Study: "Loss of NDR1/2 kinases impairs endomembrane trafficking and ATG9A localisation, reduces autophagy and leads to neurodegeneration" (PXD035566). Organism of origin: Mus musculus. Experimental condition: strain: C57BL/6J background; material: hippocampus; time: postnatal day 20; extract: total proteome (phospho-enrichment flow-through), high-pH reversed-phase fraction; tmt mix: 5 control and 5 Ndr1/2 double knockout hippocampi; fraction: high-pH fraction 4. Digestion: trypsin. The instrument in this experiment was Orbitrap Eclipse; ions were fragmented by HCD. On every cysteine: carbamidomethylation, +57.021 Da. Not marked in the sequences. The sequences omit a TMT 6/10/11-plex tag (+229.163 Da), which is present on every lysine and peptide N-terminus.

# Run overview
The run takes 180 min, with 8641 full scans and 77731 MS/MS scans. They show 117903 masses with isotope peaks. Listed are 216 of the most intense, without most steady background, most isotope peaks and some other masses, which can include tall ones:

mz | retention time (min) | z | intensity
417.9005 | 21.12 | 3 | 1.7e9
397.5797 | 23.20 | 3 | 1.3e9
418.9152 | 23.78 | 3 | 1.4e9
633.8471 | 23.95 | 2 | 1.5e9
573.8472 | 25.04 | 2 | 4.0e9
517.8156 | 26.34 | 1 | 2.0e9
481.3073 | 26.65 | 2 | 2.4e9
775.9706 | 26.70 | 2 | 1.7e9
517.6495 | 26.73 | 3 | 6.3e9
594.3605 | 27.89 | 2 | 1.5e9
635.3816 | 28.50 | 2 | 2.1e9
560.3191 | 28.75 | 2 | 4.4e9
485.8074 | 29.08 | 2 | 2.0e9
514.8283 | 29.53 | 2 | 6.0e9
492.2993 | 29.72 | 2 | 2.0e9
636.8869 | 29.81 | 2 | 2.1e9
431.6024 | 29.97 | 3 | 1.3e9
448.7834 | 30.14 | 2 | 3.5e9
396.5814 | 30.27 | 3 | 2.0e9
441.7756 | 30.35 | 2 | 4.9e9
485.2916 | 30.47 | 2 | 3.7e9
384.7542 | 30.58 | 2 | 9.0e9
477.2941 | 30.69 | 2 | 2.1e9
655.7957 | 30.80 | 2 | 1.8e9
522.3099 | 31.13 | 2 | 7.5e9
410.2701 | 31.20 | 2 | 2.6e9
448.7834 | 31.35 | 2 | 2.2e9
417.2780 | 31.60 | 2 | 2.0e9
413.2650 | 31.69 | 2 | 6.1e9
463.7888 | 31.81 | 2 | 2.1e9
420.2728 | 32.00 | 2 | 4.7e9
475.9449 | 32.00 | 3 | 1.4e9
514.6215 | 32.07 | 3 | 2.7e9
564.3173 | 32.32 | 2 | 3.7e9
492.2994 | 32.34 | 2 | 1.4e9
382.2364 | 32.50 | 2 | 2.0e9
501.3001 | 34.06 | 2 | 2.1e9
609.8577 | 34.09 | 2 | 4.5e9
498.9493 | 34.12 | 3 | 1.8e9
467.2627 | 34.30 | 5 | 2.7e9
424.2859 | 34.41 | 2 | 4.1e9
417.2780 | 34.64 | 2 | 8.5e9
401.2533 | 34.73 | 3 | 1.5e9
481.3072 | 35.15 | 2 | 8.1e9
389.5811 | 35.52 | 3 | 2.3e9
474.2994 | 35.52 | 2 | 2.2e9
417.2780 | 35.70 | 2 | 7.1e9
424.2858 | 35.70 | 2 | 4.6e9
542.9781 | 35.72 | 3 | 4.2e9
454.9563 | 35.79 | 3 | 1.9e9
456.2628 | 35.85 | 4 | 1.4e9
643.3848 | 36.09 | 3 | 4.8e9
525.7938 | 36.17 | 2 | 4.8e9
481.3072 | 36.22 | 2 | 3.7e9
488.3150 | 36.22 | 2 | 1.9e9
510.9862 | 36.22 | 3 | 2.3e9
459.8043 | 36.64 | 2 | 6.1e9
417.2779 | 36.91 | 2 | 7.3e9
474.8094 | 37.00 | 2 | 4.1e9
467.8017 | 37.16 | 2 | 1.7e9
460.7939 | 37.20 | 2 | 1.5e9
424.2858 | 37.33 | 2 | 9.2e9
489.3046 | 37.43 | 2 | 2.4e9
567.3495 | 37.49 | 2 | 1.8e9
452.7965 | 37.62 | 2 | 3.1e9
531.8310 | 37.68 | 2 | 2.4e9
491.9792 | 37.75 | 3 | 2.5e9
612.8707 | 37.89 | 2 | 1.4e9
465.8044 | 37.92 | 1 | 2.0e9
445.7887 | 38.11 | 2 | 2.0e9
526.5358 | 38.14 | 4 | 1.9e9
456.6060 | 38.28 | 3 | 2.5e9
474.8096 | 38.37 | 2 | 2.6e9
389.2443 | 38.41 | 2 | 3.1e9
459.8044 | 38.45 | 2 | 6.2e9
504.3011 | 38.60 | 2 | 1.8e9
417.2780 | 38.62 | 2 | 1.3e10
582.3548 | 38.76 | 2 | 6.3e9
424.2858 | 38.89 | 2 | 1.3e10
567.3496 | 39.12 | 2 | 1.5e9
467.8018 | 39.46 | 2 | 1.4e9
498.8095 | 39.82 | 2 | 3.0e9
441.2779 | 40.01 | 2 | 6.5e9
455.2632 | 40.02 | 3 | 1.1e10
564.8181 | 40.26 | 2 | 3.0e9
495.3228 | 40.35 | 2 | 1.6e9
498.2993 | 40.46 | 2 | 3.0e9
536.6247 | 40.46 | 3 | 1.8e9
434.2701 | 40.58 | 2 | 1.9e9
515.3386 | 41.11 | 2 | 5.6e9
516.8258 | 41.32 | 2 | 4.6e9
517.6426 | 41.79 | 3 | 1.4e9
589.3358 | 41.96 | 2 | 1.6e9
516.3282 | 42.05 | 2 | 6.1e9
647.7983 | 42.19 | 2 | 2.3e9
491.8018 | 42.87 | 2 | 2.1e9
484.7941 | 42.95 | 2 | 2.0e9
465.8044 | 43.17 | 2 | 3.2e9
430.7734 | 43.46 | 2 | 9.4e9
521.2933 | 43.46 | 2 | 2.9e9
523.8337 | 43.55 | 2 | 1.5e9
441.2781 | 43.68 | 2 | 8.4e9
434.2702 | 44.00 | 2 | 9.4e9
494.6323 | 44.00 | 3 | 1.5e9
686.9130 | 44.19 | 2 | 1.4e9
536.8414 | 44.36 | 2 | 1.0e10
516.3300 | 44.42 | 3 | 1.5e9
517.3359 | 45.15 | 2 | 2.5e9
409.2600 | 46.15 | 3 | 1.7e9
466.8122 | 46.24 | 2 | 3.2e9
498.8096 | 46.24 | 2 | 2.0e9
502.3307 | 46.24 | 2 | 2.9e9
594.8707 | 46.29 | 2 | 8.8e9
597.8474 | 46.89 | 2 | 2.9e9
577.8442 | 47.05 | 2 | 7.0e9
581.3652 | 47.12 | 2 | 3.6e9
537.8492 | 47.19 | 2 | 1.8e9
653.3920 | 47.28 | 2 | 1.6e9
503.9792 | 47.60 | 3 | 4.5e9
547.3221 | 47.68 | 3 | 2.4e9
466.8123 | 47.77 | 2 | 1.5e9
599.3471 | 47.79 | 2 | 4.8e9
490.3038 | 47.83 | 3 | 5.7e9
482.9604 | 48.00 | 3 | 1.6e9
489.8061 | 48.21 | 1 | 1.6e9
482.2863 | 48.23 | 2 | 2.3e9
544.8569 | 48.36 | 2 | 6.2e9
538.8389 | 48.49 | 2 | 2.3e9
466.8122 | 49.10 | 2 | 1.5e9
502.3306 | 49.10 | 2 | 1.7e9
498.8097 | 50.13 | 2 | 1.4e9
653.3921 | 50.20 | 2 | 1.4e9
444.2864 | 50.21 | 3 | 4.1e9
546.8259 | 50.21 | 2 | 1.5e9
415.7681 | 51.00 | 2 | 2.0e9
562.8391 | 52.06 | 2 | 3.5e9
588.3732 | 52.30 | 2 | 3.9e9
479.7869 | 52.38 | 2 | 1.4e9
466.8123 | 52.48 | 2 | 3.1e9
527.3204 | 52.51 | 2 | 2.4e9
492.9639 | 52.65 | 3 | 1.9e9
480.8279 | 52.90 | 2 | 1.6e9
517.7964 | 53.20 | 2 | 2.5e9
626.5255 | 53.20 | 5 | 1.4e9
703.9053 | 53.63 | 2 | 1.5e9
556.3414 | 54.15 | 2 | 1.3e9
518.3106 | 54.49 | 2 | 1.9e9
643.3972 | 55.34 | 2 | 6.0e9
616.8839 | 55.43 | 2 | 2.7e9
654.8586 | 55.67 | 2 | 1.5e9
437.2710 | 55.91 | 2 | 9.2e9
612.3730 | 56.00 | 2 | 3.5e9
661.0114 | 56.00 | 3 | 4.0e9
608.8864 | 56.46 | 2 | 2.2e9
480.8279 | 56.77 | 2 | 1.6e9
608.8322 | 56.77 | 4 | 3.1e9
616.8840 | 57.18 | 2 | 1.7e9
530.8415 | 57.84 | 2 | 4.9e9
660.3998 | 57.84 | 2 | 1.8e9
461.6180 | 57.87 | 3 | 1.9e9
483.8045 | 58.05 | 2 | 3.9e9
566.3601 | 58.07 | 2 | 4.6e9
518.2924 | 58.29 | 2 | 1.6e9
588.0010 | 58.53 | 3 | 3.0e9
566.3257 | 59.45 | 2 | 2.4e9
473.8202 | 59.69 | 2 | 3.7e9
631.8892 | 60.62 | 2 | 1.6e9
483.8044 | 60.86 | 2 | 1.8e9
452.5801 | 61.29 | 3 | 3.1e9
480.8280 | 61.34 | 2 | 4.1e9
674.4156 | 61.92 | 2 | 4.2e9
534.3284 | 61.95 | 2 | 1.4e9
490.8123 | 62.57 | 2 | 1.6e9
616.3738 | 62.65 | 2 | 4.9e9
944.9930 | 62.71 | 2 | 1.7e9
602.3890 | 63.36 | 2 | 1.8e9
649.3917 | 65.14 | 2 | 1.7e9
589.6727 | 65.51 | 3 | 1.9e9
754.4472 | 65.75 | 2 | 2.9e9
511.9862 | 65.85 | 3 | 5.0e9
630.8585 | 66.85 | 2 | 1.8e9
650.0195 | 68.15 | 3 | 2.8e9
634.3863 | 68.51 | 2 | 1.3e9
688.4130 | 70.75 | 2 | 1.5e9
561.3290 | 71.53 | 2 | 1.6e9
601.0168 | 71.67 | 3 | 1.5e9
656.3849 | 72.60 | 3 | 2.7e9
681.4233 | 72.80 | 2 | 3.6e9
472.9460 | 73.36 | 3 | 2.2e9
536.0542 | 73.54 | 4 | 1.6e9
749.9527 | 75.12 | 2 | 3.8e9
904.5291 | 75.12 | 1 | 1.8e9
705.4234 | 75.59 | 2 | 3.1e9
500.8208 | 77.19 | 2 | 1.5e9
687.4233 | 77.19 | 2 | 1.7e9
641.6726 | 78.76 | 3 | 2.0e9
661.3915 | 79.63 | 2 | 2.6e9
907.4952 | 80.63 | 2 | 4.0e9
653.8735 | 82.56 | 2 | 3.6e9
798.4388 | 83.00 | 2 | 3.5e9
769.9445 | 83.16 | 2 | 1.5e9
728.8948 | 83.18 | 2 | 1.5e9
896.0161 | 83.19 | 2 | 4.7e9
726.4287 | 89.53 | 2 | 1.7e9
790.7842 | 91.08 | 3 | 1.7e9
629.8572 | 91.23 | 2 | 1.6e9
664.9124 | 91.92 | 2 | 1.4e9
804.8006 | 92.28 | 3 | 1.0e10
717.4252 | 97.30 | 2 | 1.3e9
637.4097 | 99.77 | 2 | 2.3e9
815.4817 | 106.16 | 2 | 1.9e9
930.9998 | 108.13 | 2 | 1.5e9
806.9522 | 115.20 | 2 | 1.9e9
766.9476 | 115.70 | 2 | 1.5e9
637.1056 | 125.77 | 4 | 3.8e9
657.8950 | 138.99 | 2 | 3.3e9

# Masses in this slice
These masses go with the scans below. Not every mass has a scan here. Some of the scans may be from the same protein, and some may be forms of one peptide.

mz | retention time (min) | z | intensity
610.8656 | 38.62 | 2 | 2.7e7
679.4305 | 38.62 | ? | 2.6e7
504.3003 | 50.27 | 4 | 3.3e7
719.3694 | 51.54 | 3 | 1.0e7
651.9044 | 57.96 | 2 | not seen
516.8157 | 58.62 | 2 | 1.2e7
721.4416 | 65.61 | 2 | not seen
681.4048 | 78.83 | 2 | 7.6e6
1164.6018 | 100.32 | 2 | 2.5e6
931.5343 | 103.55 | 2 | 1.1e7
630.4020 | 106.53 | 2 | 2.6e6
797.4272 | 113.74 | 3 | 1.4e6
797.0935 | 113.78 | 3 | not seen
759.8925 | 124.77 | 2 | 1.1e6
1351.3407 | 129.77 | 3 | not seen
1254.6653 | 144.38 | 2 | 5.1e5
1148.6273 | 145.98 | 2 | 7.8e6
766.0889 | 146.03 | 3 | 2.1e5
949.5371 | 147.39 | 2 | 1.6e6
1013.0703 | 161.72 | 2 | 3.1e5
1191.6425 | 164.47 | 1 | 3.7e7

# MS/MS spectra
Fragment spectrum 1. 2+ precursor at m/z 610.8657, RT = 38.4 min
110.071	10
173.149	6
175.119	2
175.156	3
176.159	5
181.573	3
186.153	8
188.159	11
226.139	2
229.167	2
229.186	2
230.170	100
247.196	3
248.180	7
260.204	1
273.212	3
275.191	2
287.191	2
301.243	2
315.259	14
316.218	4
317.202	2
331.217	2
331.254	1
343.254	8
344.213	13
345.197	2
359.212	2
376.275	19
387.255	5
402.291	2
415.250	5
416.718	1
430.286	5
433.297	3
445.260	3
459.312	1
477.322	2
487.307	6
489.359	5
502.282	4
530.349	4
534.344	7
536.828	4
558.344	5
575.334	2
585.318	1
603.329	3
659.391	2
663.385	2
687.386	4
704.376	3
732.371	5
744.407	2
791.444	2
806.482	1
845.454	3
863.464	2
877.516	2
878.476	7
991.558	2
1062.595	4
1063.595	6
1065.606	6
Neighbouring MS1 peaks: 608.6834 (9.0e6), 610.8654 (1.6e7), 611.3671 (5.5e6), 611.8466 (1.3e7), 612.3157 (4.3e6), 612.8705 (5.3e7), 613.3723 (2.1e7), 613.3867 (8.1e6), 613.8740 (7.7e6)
Assignment: ISGAEGTK
ID confidence: very strong
Competing matches: none in contention
Protein: Endophilin-A3 (Sh3gl3, Q62421)
Ion assignments:
110.071	10	n/a
173.149	6	n/a
175.119	2	n/a
175.156	3	n/a
176.159	5	n/a
181.573	3	n/a
186.153	8	n/a
188.159	11	n/a
226.139	2	n/a
229.167	2	n/a
229.186	2	n/a
230.170	100	whole tag
247.196	3	n/a
248.180	7	n/a
260.204	1	n/a
273.212	3	n/a
275.191	2	n/a
287.191	2	n/a
301.243	2	n/a
315.259	14	a1
316.218	4	n/a
317.202	2	n/a
331.217	2	n/a
331.254	1	n/a
343.254	8	b1
344.213	13	n/a
345.197	2	n/a
359.212	2	n/a
376.275	19	y1
387.255	5	n/a
402.291	2	a2
415.250	5	n/a
416.718	1	n/a
430.286	5	b2
433.297	3	n/a
445.260	3	n/a
459.312	1	a3
477.322	2	y2
487.307	6	b3
489.359	5	n/a
502.282	4	n/a
530.349	4	a4
534.344	7	y3
536.828	4	n/a
558.344	5	b4
575.334	2	n/a
585.318	1	n/a
603.329	3	n/a
659.391	2	a5
663.385	2	y4
687.386	4	b5
704.376	3	n/a
732.371	5	n/a
744.407	2	b6
791.444	2	y6
806.482	1	n/a
845.454	3	b7
863.464	2	n/a
877.516	2	n/a
878.476	7	y7
991.558	2	n/a
1062.595	4	n/a
1063.595	6	n/a
1065.606	6	n/a

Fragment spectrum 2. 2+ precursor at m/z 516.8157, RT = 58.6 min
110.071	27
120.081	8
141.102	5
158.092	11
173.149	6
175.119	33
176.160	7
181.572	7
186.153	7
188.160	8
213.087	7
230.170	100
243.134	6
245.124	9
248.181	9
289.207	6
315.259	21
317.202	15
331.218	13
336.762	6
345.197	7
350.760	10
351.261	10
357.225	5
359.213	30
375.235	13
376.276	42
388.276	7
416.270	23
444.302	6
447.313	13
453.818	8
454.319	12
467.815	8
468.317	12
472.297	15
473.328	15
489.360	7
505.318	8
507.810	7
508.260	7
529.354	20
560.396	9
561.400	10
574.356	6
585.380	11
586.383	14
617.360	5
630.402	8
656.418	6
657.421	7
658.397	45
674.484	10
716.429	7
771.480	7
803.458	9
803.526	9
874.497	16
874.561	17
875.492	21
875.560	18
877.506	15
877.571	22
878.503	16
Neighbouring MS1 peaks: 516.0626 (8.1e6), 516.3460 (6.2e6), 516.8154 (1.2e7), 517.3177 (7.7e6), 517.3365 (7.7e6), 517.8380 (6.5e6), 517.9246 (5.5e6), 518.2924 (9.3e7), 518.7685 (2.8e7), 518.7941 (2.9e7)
Assignment: SVIEISR
ID confidence: strong
Competing matches: SVIELSR (very weak)
These differ only by I and L, which have the same mass.
Protein: Mitogen-activated protein kinase kinase kinase 4 (Map3k4, O08648) (or a close relative)
Ion assignments under the best match:
110.071	27	n/a
120.081	8	n/a
141.102	5	n/a
158.092	11	y1-NH3
173.149	6	n/a
175.119	33	y1
176.160	7	n/a
181.572	7	n/a
186.153	7	n/a
188.160	8	n/a
213.087	7	n/a
230.170	100	whole tag
243.134	6	n/a
245.124	9	y2-NH3
248.181	9	n/a
289.207	6	a1
315.259	21	n/a
317.202	15	b1
331.218	13	n/a
336.762	6	n/a
345.197	7	n/a
350.760	10	n/a
351.261	10	n/a
357.225	5	y3-H2O
359.213	30	n/a
375.235	13	y3
376.276	42	n/a
388.276	7	a2
416.270	23	b2
444.302	6	n/a
447.313	13	n/a
453.818	8	n/a
454.319	12	n/a
467.815	8	n/a
468.317	12	n/a
472.297	15	n/a
473.328	15	n/a
489.360	7	n/a
505.318	8	n/a
507.810	7	precursor-H2O 2+
508.260	7	n/a
529.354	20	b3
560.396	9	n/a
561.400	10	n/a
574.356	6	n/a
585.380	11	n/a
586.383	14	n/a
617.360	5	y5
630.402	8	a4
656.418	6	n/a
657.421	7	n/a
658.397	45	b4
674.484	10	n/a
716.429	7	y6
771.480	7	b5
803.458	9	n/a
803.526	9	n/a
874.497	16	n/a
874.561	17	n/a
875.492	21	n/a
875.560	18	n/a
877.506	15	n/a
877.571	22	n/a
878.503	16	n/a

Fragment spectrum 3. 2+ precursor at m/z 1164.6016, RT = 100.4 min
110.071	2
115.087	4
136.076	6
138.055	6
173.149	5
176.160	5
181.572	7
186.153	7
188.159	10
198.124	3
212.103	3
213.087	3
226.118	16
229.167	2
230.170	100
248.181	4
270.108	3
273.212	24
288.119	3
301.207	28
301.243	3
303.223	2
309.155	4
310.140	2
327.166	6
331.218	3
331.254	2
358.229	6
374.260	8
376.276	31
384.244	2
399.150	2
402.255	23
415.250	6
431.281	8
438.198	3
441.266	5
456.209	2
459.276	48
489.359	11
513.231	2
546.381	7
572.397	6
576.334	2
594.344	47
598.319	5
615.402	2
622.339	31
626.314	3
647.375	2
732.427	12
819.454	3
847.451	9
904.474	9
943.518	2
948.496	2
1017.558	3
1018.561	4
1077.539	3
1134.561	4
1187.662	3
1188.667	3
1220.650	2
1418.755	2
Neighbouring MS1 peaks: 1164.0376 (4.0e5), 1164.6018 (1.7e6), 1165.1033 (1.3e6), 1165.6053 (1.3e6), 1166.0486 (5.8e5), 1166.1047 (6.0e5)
Assignment: ATGYPQTEGLLGDCM(+15.99)LK
ID confidence: very strong
Competing matches: none in contention
Protein: Endophilin-A3 (Sh3gl3, Q62421)
Ion assignments:
110.071	2	n/a
115.087	4	n/a
136.076	6	Y immonium
138.055	6	n/a
173.149	5	n/a
176.160	5	n/a
181.572	7	n/a
186.153	7	n/a
188.159	10	n/a
198.124	3	int PQ-CO
212.103	3	n/a
213.087	3	n/a
226.118	16	int PQ
229.167	2	n/a
230.170	100	whole tag
248.181	4	n/a
270.108	3	int TEG-H2O
273.212	24	a1
288.119	3	int TEG
301.207	28	b1
301.243	3	n/a
303.223	2	n/a
309.155	4	int PQT-H2O
310.140	2	n/a
327.166	6	int PQT
331.218	3	n/a
331.254	2	n/a
358.229	6	n/a
374.260	8	a2
376.276	31	y1
384.244	2	b2-H2O
399.150	2	n/a
402.255	23	b2
415.250	6	n/a
431.281	8	a3
438.198	3	n/a
441.266	5	b3-H2O
456.209	2	int PQTE
459.276	48	b3
489.359	11	y2
513.231	2	int PQTEG
546.381	7	n/a
572.397	6	y3-CH4SO
576.334	2	n/a
594.344	47	a4
598.319	5	n/a
615.402	2	n/a
622.339	31	b4
626.314	3	int PQTEGL
647.375	2	n/a
732.427	12	y4-CH4SO
819.454	3	a6
847.451	9	b6
904.474	9	y6-CH4SO
943.518	2	n/a
948.496	2	b7
1017.558	3	y7-CH4SO
1018.561	4	y7-CH4SO M+1
1077.539	3	b8
1134.561	4	b9
1187.662	3	y9-CH4SO
1188.667	3	y9-CH4SO M+1
1220.650	2	n/a
1418.755	2	n/a

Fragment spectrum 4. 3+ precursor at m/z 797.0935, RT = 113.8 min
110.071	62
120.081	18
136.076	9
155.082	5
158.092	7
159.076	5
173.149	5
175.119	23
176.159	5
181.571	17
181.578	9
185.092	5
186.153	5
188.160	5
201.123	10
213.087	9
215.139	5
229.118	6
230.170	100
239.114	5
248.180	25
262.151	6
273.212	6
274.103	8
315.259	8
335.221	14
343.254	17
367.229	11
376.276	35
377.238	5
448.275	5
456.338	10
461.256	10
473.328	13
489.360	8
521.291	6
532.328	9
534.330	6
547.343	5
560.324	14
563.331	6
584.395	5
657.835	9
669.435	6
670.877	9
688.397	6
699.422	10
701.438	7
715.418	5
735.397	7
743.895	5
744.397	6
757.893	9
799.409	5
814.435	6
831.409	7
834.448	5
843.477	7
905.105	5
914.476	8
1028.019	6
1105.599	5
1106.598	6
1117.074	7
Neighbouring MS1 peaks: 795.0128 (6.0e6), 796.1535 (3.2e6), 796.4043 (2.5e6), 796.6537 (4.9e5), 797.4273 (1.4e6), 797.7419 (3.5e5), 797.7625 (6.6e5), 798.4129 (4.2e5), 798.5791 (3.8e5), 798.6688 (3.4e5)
Assignment: GSSVPENDRLASIAAELQFR
ID confidence: strong
Competing matches: none in contention
Protein: Mitogen-activated protein kinase kinase kinase 4 (Map3k4, O08648)
Ion assignments:
110.071	62	n/a
120.081	18	F immonium
136.076	9	n/a
155.082	5	n/a
158.092	7	y1-NH3
159.076	5	n/a
173.149	5	n/a
175.119	23	y1
176.159	5	n/a
181.571	17	n/a
181.578	9	n/a
185.092	5	n/a
186.153	5	n/a
188.160	5	n/a
201.123	10	n/a
213.087	9	n/a
215.139	5	n/a
229.118	6	n/a
230.170	100	whole tag
239.114	5	n/a
248.180	25	n/a
262.151	6	n/a
273.212	6	n/a
274.103	8	n/a
315.259	8	n/a
335.221	14	n/a
343.254	17	n/a
367.229	11	n/a
376.276	35	n/a
377.238	5	n/a
448.275	5	n/a
456.338	10	n/a
461.256	10	b3
473.328	13	n/a
489.360	8	n/a
521.291	6	n/a
532.328	9	a4
534.330	6	n/a
547.343	5	n/a
560.324	14	b4
563.331	6	y4
584.395	5	n/a
657.835	9	n/a
669.435	6	n/a
670.877	9	n/a
688.397	6	n/a
699.422	10	n/a
701.438	7	n/a
715.418	5	n/a
735.397	7	n/a
743.895	5	n/a
744.397	6	n/a
757.893	9	n/a
799.409	5	n/a
814.435	6	n/a
831.409	7	n/a
834.448	5	y7
843.477	7	n/a
905.105	5	n/a
914.476	8	n/a
1028.019	6	n/a
1105.599	5	y10
1106.598	6	y10 M+1
1117.074	7	n/a

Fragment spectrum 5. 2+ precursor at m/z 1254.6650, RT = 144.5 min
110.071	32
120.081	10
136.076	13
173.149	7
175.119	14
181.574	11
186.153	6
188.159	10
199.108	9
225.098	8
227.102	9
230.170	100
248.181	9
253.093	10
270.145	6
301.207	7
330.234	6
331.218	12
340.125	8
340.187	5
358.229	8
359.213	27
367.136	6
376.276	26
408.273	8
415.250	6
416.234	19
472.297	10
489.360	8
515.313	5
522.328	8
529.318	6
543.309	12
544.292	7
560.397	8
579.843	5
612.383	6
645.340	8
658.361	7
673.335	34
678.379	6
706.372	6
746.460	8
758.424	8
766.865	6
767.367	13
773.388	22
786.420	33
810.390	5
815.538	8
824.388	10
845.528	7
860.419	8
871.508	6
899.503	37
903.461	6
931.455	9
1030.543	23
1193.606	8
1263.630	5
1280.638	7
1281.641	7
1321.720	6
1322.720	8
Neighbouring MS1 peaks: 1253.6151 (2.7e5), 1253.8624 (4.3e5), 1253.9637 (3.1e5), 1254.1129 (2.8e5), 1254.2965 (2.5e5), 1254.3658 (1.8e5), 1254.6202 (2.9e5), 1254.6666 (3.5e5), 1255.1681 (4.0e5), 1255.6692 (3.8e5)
Assignment: ELGEDSAFGNSLVDVGEALK
ID confidence: very strong
Competing matches: none in contention
Protein: Endophilin-A3 (Sh3gl3, Q62421)
Ion assignments:
110.071	32	n/a
120.081	10	F immonium
136.076	13	n/a
173.149	7	n/a
175.119	14	n/a
181.574	11	n/a
186.153	6	n/a
188.159	10	n/a
199.108	9	n/a
225.098	8	n/a
227.102	9	n/a
230.170	100	whole tag
248.181	9	n/a
253.093	10	n/a
270.145	6	n/a
301.207	7	n/a
330.234	6	n/a
331.218	12	a1
340.125	8	n/a
340.187	5	n/a
358.229	8	n/a
359.213	27	b1
367.136	6	n/a
376.276	26	y1
408.273	8	n/a
415.250	6	n/a
416.234	19	n/a
472.297	10	b2
489.360	8	y2
515.313	5	n/a
522.328	8	n/a
529.318	6	b3
543.309	12	n/a
544.292	7	n/a
560.397	8	y3
579.843	5	n/a
612.383	6	n/a
645.340	8	n/a
658.361	7	b4
673.335	34	n/a
678.379	6	n/a
706.372	6	n/a
746.460	8	y5
758.424	8	n/a
766.865	6	n/a
767.367	13	n/a
773.388	22	b5
786.420	33	n/a
810.390	5	n/a
815.538	8	n/a
824.388	10	n/a
845.528	7	y6
860.419	8	b6
871.508	6	n/a
899.503	37	n/a
903.461	6	a7
931.455	9	b7
1030.543	23	n/a
1193.606	8	n/a
1263.630	5	n/a
1280.638	7	n/a
1281.641	7	n/a
1321.720	6	n/a
1322.720	8	n/a

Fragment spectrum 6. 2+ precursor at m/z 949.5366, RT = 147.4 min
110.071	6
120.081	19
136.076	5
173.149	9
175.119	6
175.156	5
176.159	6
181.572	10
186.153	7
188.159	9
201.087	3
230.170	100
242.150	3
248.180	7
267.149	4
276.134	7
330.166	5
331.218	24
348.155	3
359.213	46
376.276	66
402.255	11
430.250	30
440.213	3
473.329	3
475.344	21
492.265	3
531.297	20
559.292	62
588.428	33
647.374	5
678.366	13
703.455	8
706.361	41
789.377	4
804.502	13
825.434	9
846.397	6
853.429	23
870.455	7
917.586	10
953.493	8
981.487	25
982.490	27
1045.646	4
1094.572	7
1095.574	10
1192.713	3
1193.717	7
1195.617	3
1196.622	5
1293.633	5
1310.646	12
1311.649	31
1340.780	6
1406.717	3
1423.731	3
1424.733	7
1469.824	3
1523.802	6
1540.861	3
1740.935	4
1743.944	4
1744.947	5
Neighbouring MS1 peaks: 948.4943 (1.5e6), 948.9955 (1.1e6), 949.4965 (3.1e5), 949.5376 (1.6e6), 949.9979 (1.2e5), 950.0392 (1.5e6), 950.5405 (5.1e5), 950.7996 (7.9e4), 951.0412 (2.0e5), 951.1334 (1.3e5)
Assignment: EAEFFQLTDLVK
ID confidence: very strong
Competing matches: none in contention
Protein: BTB/POZ domain-containing protein KCTD8 (Kctd8, Q50H33)
Ion assignments:
110.071	6	n/a
120.081	19	F immonium
136.076	5	n/a
173.149	9	n/a
175.119	6	n/a
175.156	5	n/a
176.159	6	n/a
181.572	10	n/a
186.153	7	n/a
188.159	9	n/a
201.087	3	int AE
230.170	100	whole tag
242.150	3	int QL
248.180	7	n/a
267.149	4	n/a
276.134	7	int FQ
330.166	5	int LTD
331.218	24	a1
348.155	3	int AEF
359.213	46	b1
376.276	66	y1
402.255	11	a2
430.250	30	b2
440.213	3	n/a
473.329	3	n/a
475.344	21	y2
492.265	3	n/a
531.297	20	a3
559.292	62	b3
588.428	33	y3
647.374	5	n/a
678.366	13	a4
703.455	8	y4
706.361	41	b4
789.377	4	n/a
804.502	13	y5
825.434	9	a5
846.397	6	n/a
853.429	23	b5
870.455	7	n/a
917.586	10	y6
953.493	8	a6
981.487	25	b6
982.490	27	b6 M+1
1045.646	4	y7
1094.572	7	b7
1095.574	10	b7 M+1
1192.713	3	y8
1193.717	7	n/a
1195.617	3	b8
1196.622	5	n/a
1293.633	5	n/a
1310.646	12	b9
1311.649	31	n/a
1340.780	6	n/a
1406.717	3	n/a
1423.731	3	b10
1424.733	7	n/a
1469.824	3	n/a
1523.802	6	n/a
1540.861	3	n/a
1740.935	4	n/a
1743.944	4	n/a
1744.947	5	n/a

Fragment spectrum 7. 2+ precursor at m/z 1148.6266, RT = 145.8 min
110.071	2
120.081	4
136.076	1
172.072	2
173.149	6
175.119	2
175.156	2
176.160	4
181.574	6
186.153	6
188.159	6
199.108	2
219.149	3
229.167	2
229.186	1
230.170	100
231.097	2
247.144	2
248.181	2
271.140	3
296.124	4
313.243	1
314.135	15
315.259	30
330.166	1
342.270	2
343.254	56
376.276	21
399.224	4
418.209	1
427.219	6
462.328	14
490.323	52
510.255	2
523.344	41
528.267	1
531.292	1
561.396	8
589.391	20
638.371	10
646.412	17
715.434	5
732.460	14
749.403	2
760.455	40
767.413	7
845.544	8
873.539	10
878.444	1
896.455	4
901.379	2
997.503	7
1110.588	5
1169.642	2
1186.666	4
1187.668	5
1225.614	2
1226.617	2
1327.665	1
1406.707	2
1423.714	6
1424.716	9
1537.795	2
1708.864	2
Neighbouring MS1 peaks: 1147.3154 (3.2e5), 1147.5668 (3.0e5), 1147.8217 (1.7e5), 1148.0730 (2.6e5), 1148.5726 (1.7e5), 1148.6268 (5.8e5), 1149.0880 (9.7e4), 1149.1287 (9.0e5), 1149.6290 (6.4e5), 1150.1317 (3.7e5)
Assignment: LFVGNLPTDITEEDFK
ID confidence: very strong
Competing matches: none in contention
Protein: Paraspeckle component 1 (Pspc1, Q8R326)
Ion assignments:
110.071	2	n/a
120.081	4	F immonium
136.076	1	n/a
172.072	2	int GN
173.149	6	n/a
175.119	2	n/a
175.156	2	n/a
176.160	4	n/a
181.574	6	n/a
186.153	6	n/a
188.159	6	n/a
199.108	2	int PT
219.149	3	int FV-CO
229.167	2	n/a
229.186	1	n/a
230.170	100	whole tag
231.097	2	int TE
247.144	2	int FV
248.181	2	n/a
271.140	3	int VGN
296.124	4	int PTD-H2O
313.243	1	n/a
314.135	15	int PTD
315.259	30	a1
330.166	1	int TDI
342.270	2	n/a
343.254	56	b1
376.276	21	y1
399.224	4	n/a
418.209	1	int FVGN
427.219	6	int LPTD
462.328	14	a2
490.323	52	b2
510.255	2	n/a
523.344	41	y2
528.267	1	int PTDIT
531.292	1	n/a
561.396	8	a3
589.391	20	b3
638.371	10	y3
646.412	17	b4
715.434	5	n/a
732.460	14	a5
749.403	2	y4-H2O
760.455	40	b5
767.413	7	y4
845.544	8	a6
873.539	10	b6
878.444	1	y5-H2O
896.455	4	y5
901.379	2	n/a
997.503	7	y6
1110.588	5	y7
1169.642	2	b9-NH3
1186.666	4	b9
1187.668	5	b9 M+1
1225.614	2	y8
1226.617	2	y8 M+1
1327.665	1	n/a
1406.707	2	n/a
1423.714	6	y10
1424.716	9	y10 M+1
1537.795	2	n/a
1708.864	2	n/a

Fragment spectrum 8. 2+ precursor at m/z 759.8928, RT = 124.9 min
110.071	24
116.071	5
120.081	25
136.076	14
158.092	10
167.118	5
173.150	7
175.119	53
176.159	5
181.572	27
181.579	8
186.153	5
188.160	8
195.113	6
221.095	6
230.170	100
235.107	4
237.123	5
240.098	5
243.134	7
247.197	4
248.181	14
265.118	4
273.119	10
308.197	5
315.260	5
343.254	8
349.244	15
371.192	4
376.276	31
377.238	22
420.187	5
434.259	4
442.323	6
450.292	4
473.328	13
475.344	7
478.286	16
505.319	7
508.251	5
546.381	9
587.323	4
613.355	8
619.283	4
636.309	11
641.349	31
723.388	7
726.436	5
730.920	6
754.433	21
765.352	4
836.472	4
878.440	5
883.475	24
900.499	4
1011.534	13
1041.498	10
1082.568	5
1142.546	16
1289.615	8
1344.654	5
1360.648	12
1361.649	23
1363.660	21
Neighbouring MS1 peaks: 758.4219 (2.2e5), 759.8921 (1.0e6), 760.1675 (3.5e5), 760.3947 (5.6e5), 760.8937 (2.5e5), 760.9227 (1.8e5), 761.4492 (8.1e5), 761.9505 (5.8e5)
Assignment: FTYLEQAFDR
ID confidence: very strong
Competing matches: none in contention
Protein: BTB/POZ domain-containing protein KCTD8 (Kctd8, Q50H33)
Ion assignments:
110.071	24	n/a
116.071	5	n/a
120.081	25	F immonium
136.076	14	Y immonium
158.092	10	y1-NH3
167.118	5	n/a
173.150	7	n/a
175.119	53	y1
176.159	5	n/a
181.572	27	n/a
181.579	8	n/a
186.153	5	n/a
188.160	8	n/a
195.113	6	n/a
221.095	6	n/a
230.170	100	whole tag
235.107	4	n/a
237.123	5	int TY-CO
240.098	5	n/a
243.134	7	int LE
247.197	4	n/a
248.181	14	n/a
265.118	4	int TY
273.119	10	y2-NH3
308.197	5	n/a
315.260	5	n/a
343.254	8	n/a
349.244	15	a1
371.192	4	int LEQ
376.276	31	n/a
377.238	22	b1
420.187	5	y3-NH3
434.259	4	n/a
442.323	6	n/a
450.292	4	a2
473.328	13	n/a
475.344	7	n/a
478.286	16	b2
505.319	7	n/a
508.251	5	y4
546.381	9	n/a
587.323	4	n/a
613.355	8	a3
619.283	4	y5-NH3
636.309	11	y5
641.349	31	b3
723.388	7	n/a
726.436	5	a4
730.920	6	n/a
754.433	21	b4
765.352	4	y6
836.472	4	n/a
878.440	5	y7
883.475	24	b5
900.499	4	n/a
1011.534	13	b6
1041.498	10	y8
1082.568	5	b7
1142.546	16	y9
1289.615	8	n/a
1344.654	5	b9
1360.648	12	n/a
1361.649	23	n/a
1363.660	21	n/a

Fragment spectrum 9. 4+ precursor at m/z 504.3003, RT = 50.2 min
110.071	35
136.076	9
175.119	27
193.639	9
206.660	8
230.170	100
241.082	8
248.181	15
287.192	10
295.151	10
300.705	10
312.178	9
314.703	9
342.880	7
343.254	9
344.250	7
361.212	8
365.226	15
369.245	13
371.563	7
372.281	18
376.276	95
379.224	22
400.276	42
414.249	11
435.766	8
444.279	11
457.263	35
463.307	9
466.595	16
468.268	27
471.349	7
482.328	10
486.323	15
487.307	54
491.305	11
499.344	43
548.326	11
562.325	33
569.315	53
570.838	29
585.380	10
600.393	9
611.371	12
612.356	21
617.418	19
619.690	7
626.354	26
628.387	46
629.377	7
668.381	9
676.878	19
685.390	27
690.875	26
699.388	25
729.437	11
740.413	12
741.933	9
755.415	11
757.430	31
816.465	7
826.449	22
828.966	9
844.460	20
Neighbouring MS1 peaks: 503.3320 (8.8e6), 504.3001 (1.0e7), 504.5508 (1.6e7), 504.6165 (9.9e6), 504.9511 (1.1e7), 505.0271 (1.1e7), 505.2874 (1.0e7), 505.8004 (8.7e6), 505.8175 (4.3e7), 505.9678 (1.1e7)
Assignment: RLEELRNQELQK
ID confidence: very strong
Competing matches: none in contention
Protein: Paraspeckle component 1 (Pspc1, Q8R326)
Ion assignments:
110.071	35	n/a
136.076	9	n/a
175.119	27	n/a
193.639	9	b1 2+
206.660	8	n/a
230.170	100	whole tag
241.082	8	n/a
248.181	15	n/a
287.192	10	n/a
295.151	10	n/a
300.705	10	n/a
312.178	9	n/a
314.703	9	b3 2+
342.880	7	b6 3+
343.254	9	n/a
344.250	7	n/a
361.212	8	n/a
365.226	15	n/a
369.245	13	n/a
371.563	7	n/a
372.281	18	n/a
376.276	95	y1
379.224	22	b4 2+
400.276	42	n/a
414.249	11	n/a
435.766	8	b5 2+
444.279	11	n/a
457.263	35	n/a
463.307	9	n/a
466.595	16	b9 3+
468.268	27	n/a
471.349	7	n/a
482.328	10	b2-NH3
486.323	15	y2-H2O
487.307	54	y2-NH3
491.305	11	n/a
499.344	43	n/a
548.326	11	n/a
562.325	33	b7-NH3 2+
569.315	53	n/a
570.838	29	b7 2+
585.380	10	n/a
600.393	9	n/a
611.371	12	b3-NH3
612.356	21	n/a
617.418	19	y3
619.690	7	n/a
626.354	26	b8-NH3 2+
628.387	46	n/a
629.377	7	y8 2+
668.381	9	n/a
676.878	19	n/a
685.390	27	y9-NH3 2+
690.875	26	b9-NH3 2+
699.388	25	b9 2+
729.437	11	y4-NH3
740.413	12	b4-NH3
741.933	9	n/a
755.415	11	n/a
757.430	31	n/a
816.465	7	n/a
826.449	22	n/a
828.966	9	n/a
844.460	20	n/a
Likely co-fragmented peptide: GIVEESVTGVHR/3 at m/z 504.62, with y1 175.12, y2 312.18, b2 400.28, y4 468.27, b3 499.34, y5 569.32, b4 628.39, y6 668.38, y7 755.42, b5 757.43, b6 844.46

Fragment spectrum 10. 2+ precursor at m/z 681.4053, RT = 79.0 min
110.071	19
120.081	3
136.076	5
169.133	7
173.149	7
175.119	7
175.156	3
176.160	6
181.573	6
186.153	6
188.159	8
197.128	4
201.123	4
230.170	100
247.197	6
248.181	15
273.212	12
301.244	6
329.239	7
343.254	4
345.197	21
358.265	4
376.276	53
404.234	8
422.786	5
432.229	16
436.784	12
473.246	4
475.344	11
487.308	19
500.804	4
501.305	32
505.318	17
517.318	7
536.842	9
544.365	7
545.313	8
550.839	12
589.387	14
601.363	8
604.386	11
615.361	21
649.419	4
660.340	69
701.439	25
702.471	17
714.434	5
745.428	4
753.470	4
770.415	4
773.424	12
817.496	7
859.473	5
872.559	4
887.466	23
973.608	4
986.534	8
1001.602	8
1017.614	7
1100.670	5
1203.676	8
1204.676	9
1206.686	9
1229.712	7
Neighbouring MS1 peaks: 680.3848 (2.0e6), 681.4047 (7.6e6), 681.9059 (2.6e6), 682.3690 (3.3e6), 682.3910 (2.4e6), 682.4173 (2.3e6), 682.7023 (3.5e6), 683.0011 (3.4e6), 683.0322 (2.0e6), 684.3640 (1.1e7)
Assignment: DSLDINVK
ID confidence: very strong
Competing matches: none in contention
Protein: Endophilin-A3 (Sh3gl3, Q62421)
Ion assignments:
110.071	19	n/a
120.081	3	n/a
136.076	5	n/a
169.133	7	n/a
173.149	7	n/a
175.119	7	n/a
175.156	3	n/a
176.160	6	n/a
181.573	6	n/a
186.153	6	n/a
188.159	8	n/a
197.128	4	n/a
201.123	4	n/a
230.170	100	whole tag
247.197	6	n/a
248.181	15	n/a
273.212	12	n/a
301.244	6	n/a
329.239	7	n/a
343.254	4	n/a
345.197	21	b1
358.265	4	y1-H2O
376.276	53	y1
404.234	8	a2
422.786	5	n/a
432.229	16	b2
436.784	12	n/a
473.246	4	n/a
475.344	11	y2
487.308	19	n/a
500.804	4	n/a
501.305	32	n/a
505.318	17	n/a
517.318	7	a3
536.842	9	n/a
544.365	7	n/a
545.313	8	b3
550.839	12	n/a
589.387	14	y3
601.363	8	n/a
604.386	11	n/a
615.361	21	n/a
649.419	4	n/a
660.340	69	b4
701.439	25	n/a
702.471	17	y4
714.434	5	n/a
745.428	4	a5
753.470	4	n/a
770.415	4	n/a
773.424	12	b5
817.496	7	y5
859.473	5	a6
872.559	4	n/a
887.466	23	b6
973.608	4	n/a
986.534	8	b7
1001.602	8	n/a
1017.614	7	y7
1100.670	5	n/a
1203.676	8	n/a
1204.676	9	n/a
1206.686	9	n/a
1229.712	7	n/a
Likely co-fragmented peptide: GKVEEVELPVEK/3 at m/z 681.75, with y2 505.32, y3 604.39, y4 701.44, b4 872.56, b5 1001.60, b6 1100.67, b7 1229.71

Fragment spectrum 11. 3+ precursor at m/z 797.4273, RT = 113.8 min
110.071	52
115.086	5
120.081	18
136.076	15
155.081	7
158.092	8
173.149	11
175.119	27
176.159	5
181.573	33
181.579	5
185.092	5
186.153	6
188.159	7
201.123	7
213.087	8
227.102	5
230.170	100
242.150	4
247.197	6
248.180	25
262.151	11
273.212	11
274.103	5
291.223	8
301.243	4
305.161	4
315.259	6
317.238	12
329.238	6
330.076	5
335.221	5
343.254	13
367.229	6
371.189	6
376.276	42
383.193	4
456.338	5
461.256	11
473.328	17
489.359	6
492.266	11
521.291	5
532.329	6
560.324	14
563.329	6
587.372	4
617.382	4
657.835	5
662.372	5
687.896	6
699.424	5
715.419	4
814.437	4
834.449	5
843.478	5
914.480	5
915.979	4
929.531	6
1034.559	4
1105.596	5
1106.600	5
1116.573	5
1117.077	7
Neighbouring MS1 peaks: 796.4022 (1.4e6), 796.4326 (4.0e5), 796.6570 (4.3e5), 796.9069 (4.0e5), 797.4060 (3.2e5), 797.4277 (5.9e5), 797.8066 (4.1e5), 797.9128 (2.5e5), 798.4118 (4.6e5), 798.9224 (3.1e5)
Assignment: GSSVPENDRLASIAAELQFR at M+1
ID confidence: strong
Competing matches: none in contention
Protein: Mitogen-activated protein kinase kinase kinase 4 (Map3k4, O08648)
Ion assignments:
110.071	52	n/a
115.086	5	n/a
120.081	18	F immonium
136.076	15	n/a
155.081	7	n/a
158.092	8	y1-NH3
173.149	11	n/a
175.119	27	y1
176.159	5	n/a
181.573	33	n/a
181.579	5	n/a
185.092	5	n/a
186.153	6	n/a
188.159	7	n/a
201.123	7	n/a
213.087	8	n/a
227.102	5	n/a
230.170	100	whole tag
242.150	4	n/a
247.197	6	n/a
248.180	25	n/a
262.151	11	n/a
273.212	11	n/a
274.103	5	n/a
291.223	8	n/a
301.243	4	n/a
305.161	4	y2-NH3
315.259	6	n/a
317.238	12	n/a
329.238	6	n/a
330.076	5	n/a
335.221	5	n/a
343.254	13	n/a
367.229	6	n/a
371.189	6	n/a
376.276	42	n/a
383.193	4	n/a
456.338	5	n/a
461.256	11	b3
473.328	17	n/a
489.359	6	n/a
492.266	11	n/a
521.291	5	n/a
532.329	6	a4
560.324	14	b4
563.329	6	y4
587.372	4	n/a
617.382	4	n/a
657.835	5	n/a
662.372	5	n/a
687.896	6	y12 2+
699.424	5	n/a
715.419	4	n/a
814.437	4	n/a
834.449	5	y7
843.478	5	n/a
914.480	5	n/a
915.979	4	n/a
929.531	6	n/a
1034.559	4	y9
1105.596	5	y10
1106.600	5	y10 M+1
1116.573	5	n/a
1117.077	7	n/a

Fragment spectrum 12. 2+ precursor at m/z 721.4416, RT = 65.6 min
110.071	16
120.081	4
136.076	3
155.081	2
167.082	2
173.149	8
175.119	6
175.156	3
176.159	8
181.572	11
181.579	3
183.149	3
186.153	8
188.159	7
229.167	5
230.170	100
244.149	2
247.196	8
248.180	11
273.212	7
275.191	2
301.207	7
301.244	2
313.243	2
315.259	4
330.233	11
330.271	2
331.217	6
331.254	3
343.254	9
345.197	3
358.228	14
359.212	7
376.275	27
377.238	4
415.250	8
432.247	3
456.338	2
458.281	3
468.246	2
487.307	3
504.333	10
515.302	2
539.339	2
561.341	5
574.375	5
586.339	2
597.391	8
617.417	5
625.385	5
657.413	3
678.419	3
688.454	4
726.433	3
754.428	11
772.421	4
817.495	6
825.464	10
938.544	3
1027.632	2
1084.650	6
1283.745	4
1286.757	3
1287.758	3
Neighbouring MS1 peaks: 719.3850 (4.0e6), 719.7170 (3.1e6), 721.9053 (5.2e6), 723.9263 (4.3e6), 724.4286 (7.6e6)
Assignment: QGPIEAIQK
ID confidence: very strong
Competing matches: none in contention
Protein: Mitogen-activated protein kinase kinase kinase 4 (Map3k4, O08648)
Ion assignments:
110.071	16	n/a
120.081	4	n/a
136.076	3	n/a
155.081	2	n/a
167.082	2	n/a
173.149	8	n/a
175.119	6	n/a
175.156	3	n/a
176.159	8	n/a
181.572	11	n/a
181.579	3	n/a
183.149	3	n/a
186.153	8	n/a
188.159	7	n/a
229.167	5	n/a
230.170	100	whole tag
244.149	2	n/a
247.196	8	n/a
248.180	11	n/a
273.212	7	n/a
275.191	2	n/a
301.207	7	n/a
301.244	2	n/a
313.243	2	n/a
315.259	4	n/a
330.233	11	a1
330.271	2	n/a
331.217	6	n/a
331.254	3	n/a
343.254	9	n/a
345.197	3	n/a
358.228	14	b1
359.212	7	n/a
376.275	27	y1
377.238	4	n/a
415.250	8	b2
432.247	3	n/a
456.338	2	n/a
458.281	3	n/a
468.246	2	n/a
487.307	3	y2-NH3
504.333	10	y2
515.302	2	n/a
539.339	2	n/a
561.341	5	n/a
574.375	5	n/a
586.339	2	n/a
597.391	8	a4
617.417	5	y3
625.385	5	b4
657.413	3	n/a
678.419	3	n/a
688.454	4	y4
726.433	3	a5
754.428	11	b5
772.421	4	n/a
817.495	6	y5
825.464	10	b6
938.544	3	b7
1027.632	2	y7
1084.650	6	y8
1283.745	4	n/a
1286.757	3	n/a
1287.758	3	n/a

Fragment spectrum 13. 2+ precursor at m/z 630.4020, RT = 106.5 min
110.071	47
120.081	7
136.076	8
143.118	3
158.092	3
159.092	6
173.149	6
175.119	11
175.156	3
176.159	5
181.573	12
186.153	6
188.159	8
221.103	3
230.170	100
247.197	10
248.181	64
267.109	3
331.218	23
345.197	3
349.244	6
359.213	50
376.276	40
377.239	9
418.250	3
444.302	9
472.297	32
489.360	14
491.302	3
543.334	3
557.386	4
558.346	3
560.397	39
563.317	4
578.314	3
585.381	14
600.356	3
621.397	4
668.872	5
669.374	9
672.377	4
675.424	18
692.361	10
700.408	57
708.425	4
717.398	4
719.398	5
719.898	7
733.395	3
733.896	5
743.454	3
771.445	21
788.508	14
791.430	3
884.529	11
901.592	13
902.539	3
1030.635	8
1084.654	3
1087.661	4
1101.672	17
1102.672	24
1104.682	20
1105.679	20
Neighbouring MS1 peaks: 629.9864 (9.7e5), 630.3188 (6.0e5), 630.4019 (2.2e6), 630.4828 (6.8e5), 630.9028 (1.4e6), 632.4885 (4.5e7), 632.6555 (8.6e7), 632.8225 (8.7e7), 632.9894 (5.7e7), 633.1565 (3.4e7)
Assignment: ELLDALK
ID confidence: very strong
Competing matches: none in contention
Protein: Mitogen-activated protein kinase kinase kinase 4 (Map3k4, O08648)
Ion assignments:
110.071	47	n/a
120.081	7	n/a
136.076	8	n/a
143.118	3	n/a
158.092	3	n/a
159.092	6	n/a
173.149	6	n/a
175.119	11	n/a
175.156	3	n/a
176.159	5	n/a
181.573	12	n/a
186.153	6	n/a
188.159	8	n/a
221.103	3	n/a
230.170	100	whole tag
247.197	10	n/a
248.181	64	n/a
267.109	3	n/a
331.218	23	a1
345.197	3	n/a
349.244	6	n/a
359.213	50	b1
376.276	40	y1
377.239	9	n/a
418.250	3	n/a
444.302	9	a2
472.297	32	b2
489.360	14	y2
491.302	3	n/a
543.334	3	n/a
557.386	4	a3
558.346	3	n/a
560.397	39	y3
563.317	4	n/a
578.314	3	n/a
585.381	14	b3
600.356	3	n/a
621.397	4	precursor-H2O 2+
668.872	5	n/a
669.374	9	n/a
672.377	4	n/a
675.424	18	y4
692.361	10	n/a
700.408	57	b4
708.425	4	n/a
717.398	4	n/a
719.398	5	n/a
719.898	7	n/a
733.395	3	n/a
733.896	5	n/a
743.454	3	a5
771.445	21	b5
788.508	14	y5
791.430	3	n/a
884.529	11	b6
901.592	13	y6
902.539	3	n/a
1030.635	8	n/a
1084.654	3	n/a
1087.661	4	n/a
1101.672	17	n/a
1102.672	24	n/a
1104.682	20	n/a
1105.679	20	n/a

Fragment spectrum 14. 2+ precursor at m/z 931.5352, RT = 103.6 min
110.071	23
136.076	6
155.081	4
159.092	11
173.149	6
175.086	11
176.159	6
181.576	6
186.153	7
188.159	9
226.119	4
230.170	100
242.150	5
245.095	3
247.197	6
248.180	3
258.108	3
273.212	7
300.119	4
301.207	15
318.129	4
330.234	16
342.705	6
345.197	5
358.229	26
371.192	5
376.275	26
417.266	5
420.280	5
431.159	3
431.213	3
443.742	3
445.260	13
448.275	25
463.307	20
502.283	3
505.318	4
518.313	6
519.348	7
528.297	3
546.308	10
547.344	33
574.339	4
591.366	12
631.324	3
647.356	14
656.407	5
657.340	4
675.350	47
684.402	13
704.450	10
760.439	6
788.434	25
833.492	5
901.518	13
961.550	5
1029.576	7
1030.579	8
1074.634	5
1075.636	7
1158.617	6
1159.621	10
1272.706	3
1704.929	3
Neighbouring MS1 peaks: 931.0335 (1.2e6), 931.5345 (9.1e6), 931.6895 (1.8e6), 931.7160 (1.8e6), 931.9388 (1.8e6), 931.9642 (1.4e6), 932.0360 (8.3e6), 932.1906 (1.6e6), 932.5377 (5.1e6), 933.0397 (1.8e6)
Assignment: QSTEILQELQSK
ID confidence: very strong
Competing matches: none in contention
Protein: Endophilin-A3 (Sh3gl3, Q62421)
Ion assignments:
110.071	23	n/a
136.076	6	n/a
155.081	4	n/a
159.092	11	n/a
173.149	6	n/a
175.086	11	n/a
176.159	6	n/a
181.576	6	n/a
186.153	7	n/a
188.159	9	n/a
226.119	4	n/a
230.170	100	whole tag
242.150	5	n/a
245.095	3	n/a
247.197	6	n/a
248.180	3	n/a
258.108	3	n/a
273.212	7	n/a
300.119	4	int STE-H2O
301.207	15	n/a
318.129	4	int STE
330.234	16	a1
342.705	6	n/a
345.197	5	n/a
358.229	26	b1
371.192	5	int LQE
376.275	26	y1
417.266	5	a2
420.280	5	n/a
431.159	3	n/a
431.213	3	int STEI
443.742	3	n/a
445.260	13	b2
448.275	25	n/a
463.307	20	y2
502.283	3	n/a
505.318	4	n/a
518.313	6	a3
519.348	7	n/a
528.297	3	b3-H2O
546.308	10	b3
547.344	33	n/a
574.339	4	y3-NH3
591.366	12	y3
631.324	3	n/a
647.356	14	a4
656.407	5	n/a
657.340	4	b4-H2O
675.350	47	b4
684.402	13	n/a
704.450	10	y4
760.439	6	a5
788.434	25	b5
833.492	5	y5
901.518	13	b6
961.550	5	y6
1029.576	7	b7
1030.579	8	b7 M+1
1074.634	5	y7
1075.636	7	n/a
1158.617	6	b8
1159.621	10	n/a
1272.706	3	n/a
1704.929	3	n/a

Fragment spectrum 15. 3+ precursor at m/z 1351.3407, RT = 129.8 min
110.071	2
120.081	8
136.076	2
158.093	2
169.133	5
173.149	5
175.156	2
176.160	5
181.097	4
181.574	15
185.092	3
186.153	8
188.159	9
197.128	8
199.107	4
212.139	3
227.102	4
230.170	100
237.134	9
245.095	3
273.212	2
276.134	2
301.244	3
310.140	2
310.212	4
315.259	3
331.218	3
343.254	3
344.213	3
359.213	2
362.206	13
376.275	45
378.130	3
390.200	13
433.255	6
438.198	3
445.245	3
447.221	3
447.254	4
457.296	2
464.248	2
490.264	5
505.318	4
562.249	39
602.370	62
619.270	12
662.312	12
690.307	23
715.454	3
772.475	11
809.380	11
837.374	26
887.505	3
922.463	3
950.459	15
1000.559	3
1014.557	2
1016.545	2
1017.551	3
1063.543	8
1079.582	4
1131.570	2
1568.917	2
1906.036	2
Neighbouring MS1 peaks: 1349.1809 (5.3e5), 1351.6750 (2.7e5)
Assignment: CGDGAFLLTTTPRPVIVEPM(+15.99)EQFDDEDGLPEK at M+1
ID confidence: strong
Competing matches: none in contention
Protein: Paraspeckle component 1 (Pspc1, Q8R326)
Ion assignments:
110.071	2	n/a
120.081	8	F immonium
136.076	2	n/a
158.093	2	n/a
169.133	5	int PV-CO
173.149	5	n/a
175.156	2	n/a
176.160	5	n/a
181.097	4	int TP-H2O
181.574	15	n/a
185.092	3	n/a
186.153	8	n/a
188.159	9	n/a
197.128	8	int PV
199.107	4	int TP
212.139	3	n/a
227.102	4	int EP
230.170	100	whole tag
237.134	9	n/a
245.095	3	int PM(+15.99)
273.212	2	n/a
276.134	2	int QF
301.244	3	n/a
310.140	2	n/a
310.212	4	int PVI
315.259	3	n/a
331.218	3	n/a
343.254	3	n/a
344.213	3	n/a
359.213	2	n/a
362.206	13	a1
376.275	45	y1
378.130	3	int FDD
390.200	13	b1
433.255	6	n/a
438.198	3	n/a
445.245	3	n/a
447.221	3	b2
447.254	4	n/a
457.296	2	n/a
464.248	2	n/a
490.264	5	n/a
505.318	4	y2
562.249	39	b3
602.370	62	y3
619.270	12	b4
662.312	12	a5
690.307	23	b5
715.454	3	y4
772.475	11	y5
809.380	11	a6
837.374	26	b6
887.505	3	y6
922.463	3	a7
950.459	15	b7
1000.559	3	n/a
1014.557	2	b17 2+
1016.545	2	y7
1017.551	3	y7 M+1
1063.543	8	b8
1079.582	4	n/a
1131.570	2	y8
1568.917	2	n/a
1906.036	2	n/a

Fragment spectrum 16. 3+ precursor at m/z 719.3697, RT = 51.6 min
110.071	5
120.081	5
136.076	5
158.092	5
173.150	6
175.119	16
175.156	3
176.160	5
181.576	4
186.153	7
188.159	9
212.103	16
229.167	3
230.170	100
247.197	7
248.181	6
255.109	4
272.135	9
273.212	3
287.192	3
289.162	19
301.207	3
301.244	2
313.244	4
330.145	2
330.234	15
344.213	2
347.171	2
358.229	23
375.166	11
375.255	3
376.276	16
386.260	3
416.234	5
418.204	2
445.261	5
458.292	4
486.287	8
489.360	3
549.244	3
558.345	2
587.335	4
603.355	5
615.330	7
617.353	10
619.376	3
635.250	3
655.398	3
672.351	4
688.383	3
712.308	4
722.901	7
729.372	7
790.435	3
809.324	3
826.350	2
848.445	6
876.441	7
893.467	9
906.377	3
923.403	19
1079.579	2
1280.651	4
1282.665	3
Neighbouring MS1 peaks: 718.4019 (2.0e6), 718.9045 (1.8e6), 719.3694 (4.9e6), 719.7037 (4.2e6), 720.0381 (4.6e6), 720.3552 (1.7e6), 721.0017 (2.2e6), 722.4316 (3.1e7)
Assignment: QQEGGFKPNYMENR
ID confidence: very strong
Competing matches: none in contention
Protein: Paraspeckle component 1 (Pspc1, Q8R326)
Ion assignments:
110.071	5	n/a
120.081	5	F immonium
136.076	5	Y immonium
158.092	5	y1-NH3
173.150	6	n/a
175.119	16	y1
175.156	3	n/a
176.160	5	n/a
181.576	4	n/a
186.153	7	n/a
188.159	9	n/a
212.103	16	int PN
229.167	3	n/a
230.170	100	whole tag
247.197	7	n/a
248.181	6	n/a
255.109	4	n/a
272.135	9	y2-NH3
273.212	3	n/a
287.192	3	n/a
289.162	19	y2
301.207	3	n/a
301.244	2	n/a
313.244	4	n/a
330.145	2	n/a
330.234	15	a1
344.213	2	n/a
347.171	2	n/a
358.229	23	b1
375.166	11	int PNY
375.255	3	n/a
376.276	16	n/a
386.260	3	n/a
416.234	5	n/a
418.204	2	y3
445.261	5	n/a
458.292	4	a2
486.287	8	b2
489.360	3	n/a
549.244	3	y4
558.345	2	n/a
587.335	4	a3
603.355	5	n/a
615.330	7	b3
617.353	10	b7 2+
619.376	3	int GGFK
635.250	3	int PNYME
655.398	3	n/a
672.351	4	b4
688.383	3	n/a
712.308	4	y5
722.901	7	b9 2+
729.372	7	b5
790.435	3	n/a
809.324	3	y6-NH3
826.350	2	y6
848.445	6	a6
876.441	7	b6
893.467	9	n/a
906.377	3	y7-NH3
923.403	19	y7
1079.579	2	n/a
1280.651	4	y8
1282.665	3	n/a

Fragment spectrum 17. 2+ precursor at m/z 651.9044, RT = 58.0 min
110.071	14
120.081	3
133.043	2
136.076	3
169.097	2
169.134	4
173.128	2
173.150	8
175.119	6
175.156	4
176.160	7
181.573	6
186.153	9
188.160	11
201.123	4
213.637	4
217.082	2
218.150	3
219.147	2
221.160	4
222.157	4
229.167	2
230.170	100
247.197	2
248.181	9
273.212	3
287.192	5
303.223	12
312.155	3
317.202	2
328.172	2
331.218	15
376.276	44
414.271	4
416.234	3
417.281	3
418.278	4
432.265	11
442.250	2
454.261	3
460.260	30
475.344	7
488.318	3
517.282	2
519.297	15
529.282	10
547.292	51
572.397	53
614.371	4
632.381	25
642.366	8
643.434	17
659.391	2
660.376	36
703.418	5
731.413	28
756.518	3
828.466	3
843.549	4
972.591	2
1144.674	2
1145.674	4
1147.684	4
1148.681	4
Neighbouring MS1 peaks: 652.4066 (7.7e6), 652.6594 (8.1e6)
Assignment: TESLAPVK
ID confidence: very strong
Competing matches: none in contention
Protein: Fasciculation and elongation protein zeta-1 (Fez1, Q8K0X8)
Ion assignments:
110.071	14	n/a
120.081	3	n/a
133.043	2	n/a
136.076	3	n/a
169.097	2	int AP
169.134	4	n/a
173.128	2	int SL-CO
173.150	8	n/a
175.119	6	n/a
175.156	4	n/a
176.160	7	n/a
181.573	6	n/a
186.153	9	n/a
188.160	11	n/a
201.123	4	int SL
213.637	4	n/a
217.082	2	int ES
218.150	3	n/a
219.147	2	n/a
221.160	4	n/a
222.157	4	n/a
229.167	2	n/a
230.170	100	whole tag
247.197	2	n/a
248.181	9	n/a
273.212	3	n/a
287.192	5	n/a
303.223	12	a1
312.155	3	n/a
317.202	2	n/a
328.172	2	n/a
331.218	15	b1
376.276	44	y1
414.271	4	n/a
416.234	3	n/a
417.281	3	n/a
418.278	4	n/a
432.265	11	a2
442.250	2	b2-H2O
454.261	3	n/a
460.260	30	b2
475.344	7	y2
488.318	3	n/a
517.282	2	n/a
519.297	15	a3
529.282	10	b3-H2O
547.292	51	b3
572.397	53	y3
614.371	4	n/a
632.381	25	a4
642.366	8	b4-H2O
643.434	17	y4
659.391	2	n/a
660.376	36	b4
703.418	5	a5
731.413	28	b5
756.518	3	y5
828.466	3	b6
843.549	4	y6
972.591	2	y7
1144.674	2	n/a
1145.674	4	n/a
1147.684	4	n/a
1148.681	4	n/a

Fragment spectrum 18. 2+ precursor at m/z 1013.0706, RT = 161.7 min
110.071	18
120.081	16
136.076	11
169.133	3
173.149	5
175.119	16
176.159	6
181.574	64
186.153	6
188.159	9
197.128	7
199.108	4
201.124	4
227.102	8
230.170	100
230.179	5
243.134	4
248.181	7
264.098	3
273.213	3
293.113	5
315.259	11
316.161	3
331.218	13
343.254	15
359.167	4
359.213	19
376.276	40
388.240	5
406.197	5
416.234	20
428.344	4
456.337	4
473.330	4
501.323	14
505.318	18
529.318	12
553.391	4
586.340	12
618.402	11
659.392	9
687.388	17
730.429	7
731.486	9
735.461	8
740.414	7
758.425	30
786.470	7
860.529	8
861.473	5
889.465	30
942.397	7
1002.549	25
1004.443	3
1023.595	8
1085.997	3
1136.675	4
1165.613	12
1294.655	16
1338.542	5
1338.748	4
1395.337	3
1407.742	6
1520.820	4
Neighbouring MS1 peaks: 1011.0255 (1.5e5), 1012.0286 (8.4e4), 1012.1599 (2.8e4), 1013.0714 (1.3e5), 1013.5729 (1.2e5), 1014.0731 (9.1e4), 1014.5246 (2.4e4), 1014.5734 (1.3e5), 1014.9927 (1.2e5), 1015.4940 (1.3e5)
Assignment: EGLGTAMLYELIEK
ID confidence: very strong
Competing matches: none in contention
Protein: E3 ubiquitin-protein ligase RNF25 (Rnf25, Q9QZR0)
Ion assignments:
110.071	18	n/a
120.081	16	n/a
136.076	11	Y immonium
169.133	3	n/a
173.149	5	n/a
175.119	16	n/a
176.159	6	n/a
181.574	64	n/a
186.153	6	n/a
188.159	9	n/a
197.128	7	n/a
199.108	4	n/a
201.124	4	n/a
227.102	8	n/a
230.170	100	whole tag
230.179	5	n/a
243.134	4	int EL
248.181	7	n/a
264.098	3	n/a
273.213	3	n/a
293.113	5	int YE
315.259	11	n/a
316.161	3	n/a
331.218	13	a1
343.254	15	n/a
359.167	4	n/a
359.213	19	b1
376.276	40	y1
388.240	5	a2
406.197	5	int LYE
416.234	20	b2
428.344	4	n/a
456.337	4	n/a
473.330	4	n/a
501.323	14	a3
505.318	18	y2
529.318	12	b3
553.391	4	n/a
586.340	12	b4
618.402	11	y3
659.392	9	a5
687.388	17	b5
730.429	7	a6
731.486	9	y4
735.461	8	n/a
740.414	7	b6-H2O
758.425	30	b6
786.470	7	n/a
860.529	8	y5
861.473	5	a7
889.465	30	b7
942.397	7	n/a
1002.549	25	b8
1004.443	3	n/a
1023.595	8	y6
1085.997	3	n/a
1136.675	4	y7
1165.613	12	b9
1294.655	16	b10
1338.542	5	n/a
1338.748	4	y9
1395.337	3	n/a
1407.742	6	b11
1520.820	4	b12

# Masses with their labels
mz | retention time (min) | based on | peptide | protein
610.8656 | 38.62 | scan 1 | ISGAEGTK | Sh3gl3
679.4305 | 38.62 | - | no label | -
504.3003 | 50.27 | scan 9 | RLEELRNQELQK | Pspc1
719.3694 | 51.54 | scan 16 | QQEGGFKPNYMENR | Pspc1
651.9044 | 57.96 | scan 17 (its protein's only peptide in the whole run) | TESLAPVK | Fez1 (rests on one peptide)
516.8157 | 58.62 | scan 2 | SVIEISR | Map3k4 (or a close relative)
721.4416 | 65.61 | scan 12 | QGPIEAIQK | Map3k4
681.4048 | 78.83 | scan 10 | DSLDINVK | Sh3gl3
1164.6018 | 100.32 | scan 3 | ATGYPQTEGLLGDCM(+15.99)LK | Sh3gl3
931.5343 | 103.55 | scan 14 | QSTEILQELQSK | Sh3gl3
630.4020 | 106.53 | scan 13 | ELLDALK | Map3k4
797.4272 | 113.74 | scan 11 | GSSVPENDRLASIAAELQFR at M+1 | Map3k4
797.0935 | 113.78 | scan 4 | GSSVPENDRLASIAAELQFR | Map3k4
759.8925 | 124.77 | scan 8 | FTYLEQAFDR | Kctd8
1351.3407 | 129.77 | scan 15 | CGDGAFLLTTTPRPVIVEPM(+15.99)EQFDDEDGLPEK at M+1 | Pspc1
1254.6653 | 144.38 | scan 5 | ELGEDSAFGNSLVDVGEALK | Sh3gl3
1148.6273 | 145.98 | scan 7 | LFVGNLPTDITEEDFK | Pspc1
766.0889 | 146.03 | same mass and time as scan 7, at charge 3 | LFVGNLPTDITEEDFK | Pspc1
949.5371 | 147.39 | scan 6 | EAEFFQLTDLVK | Kctd8
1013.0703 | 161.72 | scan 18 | EGLGTAMLYELIEK | Rnf25
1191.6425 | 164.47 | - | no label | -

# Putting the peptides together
- Scans 1, 3, 5, 10 and 14: 5 peptides of Endophilin-A3 (Sh3gl3, Q62421). These scans cover residues 21-28, 83-99, 103-122, 129-136 and 228-239 of its 347 residues.
- Scans 2, 4, 11, 12 and 13: 4 peptides of Mitogen-activated protein kinase kinase kinase 4 (Map3k4, O08648). These scans cover residues 784-790, 831-837, 1215-1234 and 1280-1288 of its 1597 residues. 1 of the peptides could also come from a close relative.
- Scans 6 and 8: 2 peptides of BTB/POZ domain-containing protein KCTD8 (Kctd8, Q50H33). These scans cover residues 133-144 and 276-285 of its 476 residues.
- Scans 7, 9, 15 and 16: 4 peptides of Paraspeckle component 1 (Pspc1, Q8R326). These scans cover residues 83-98, 215-246, 332-343 and 374-387 of its 523 residues.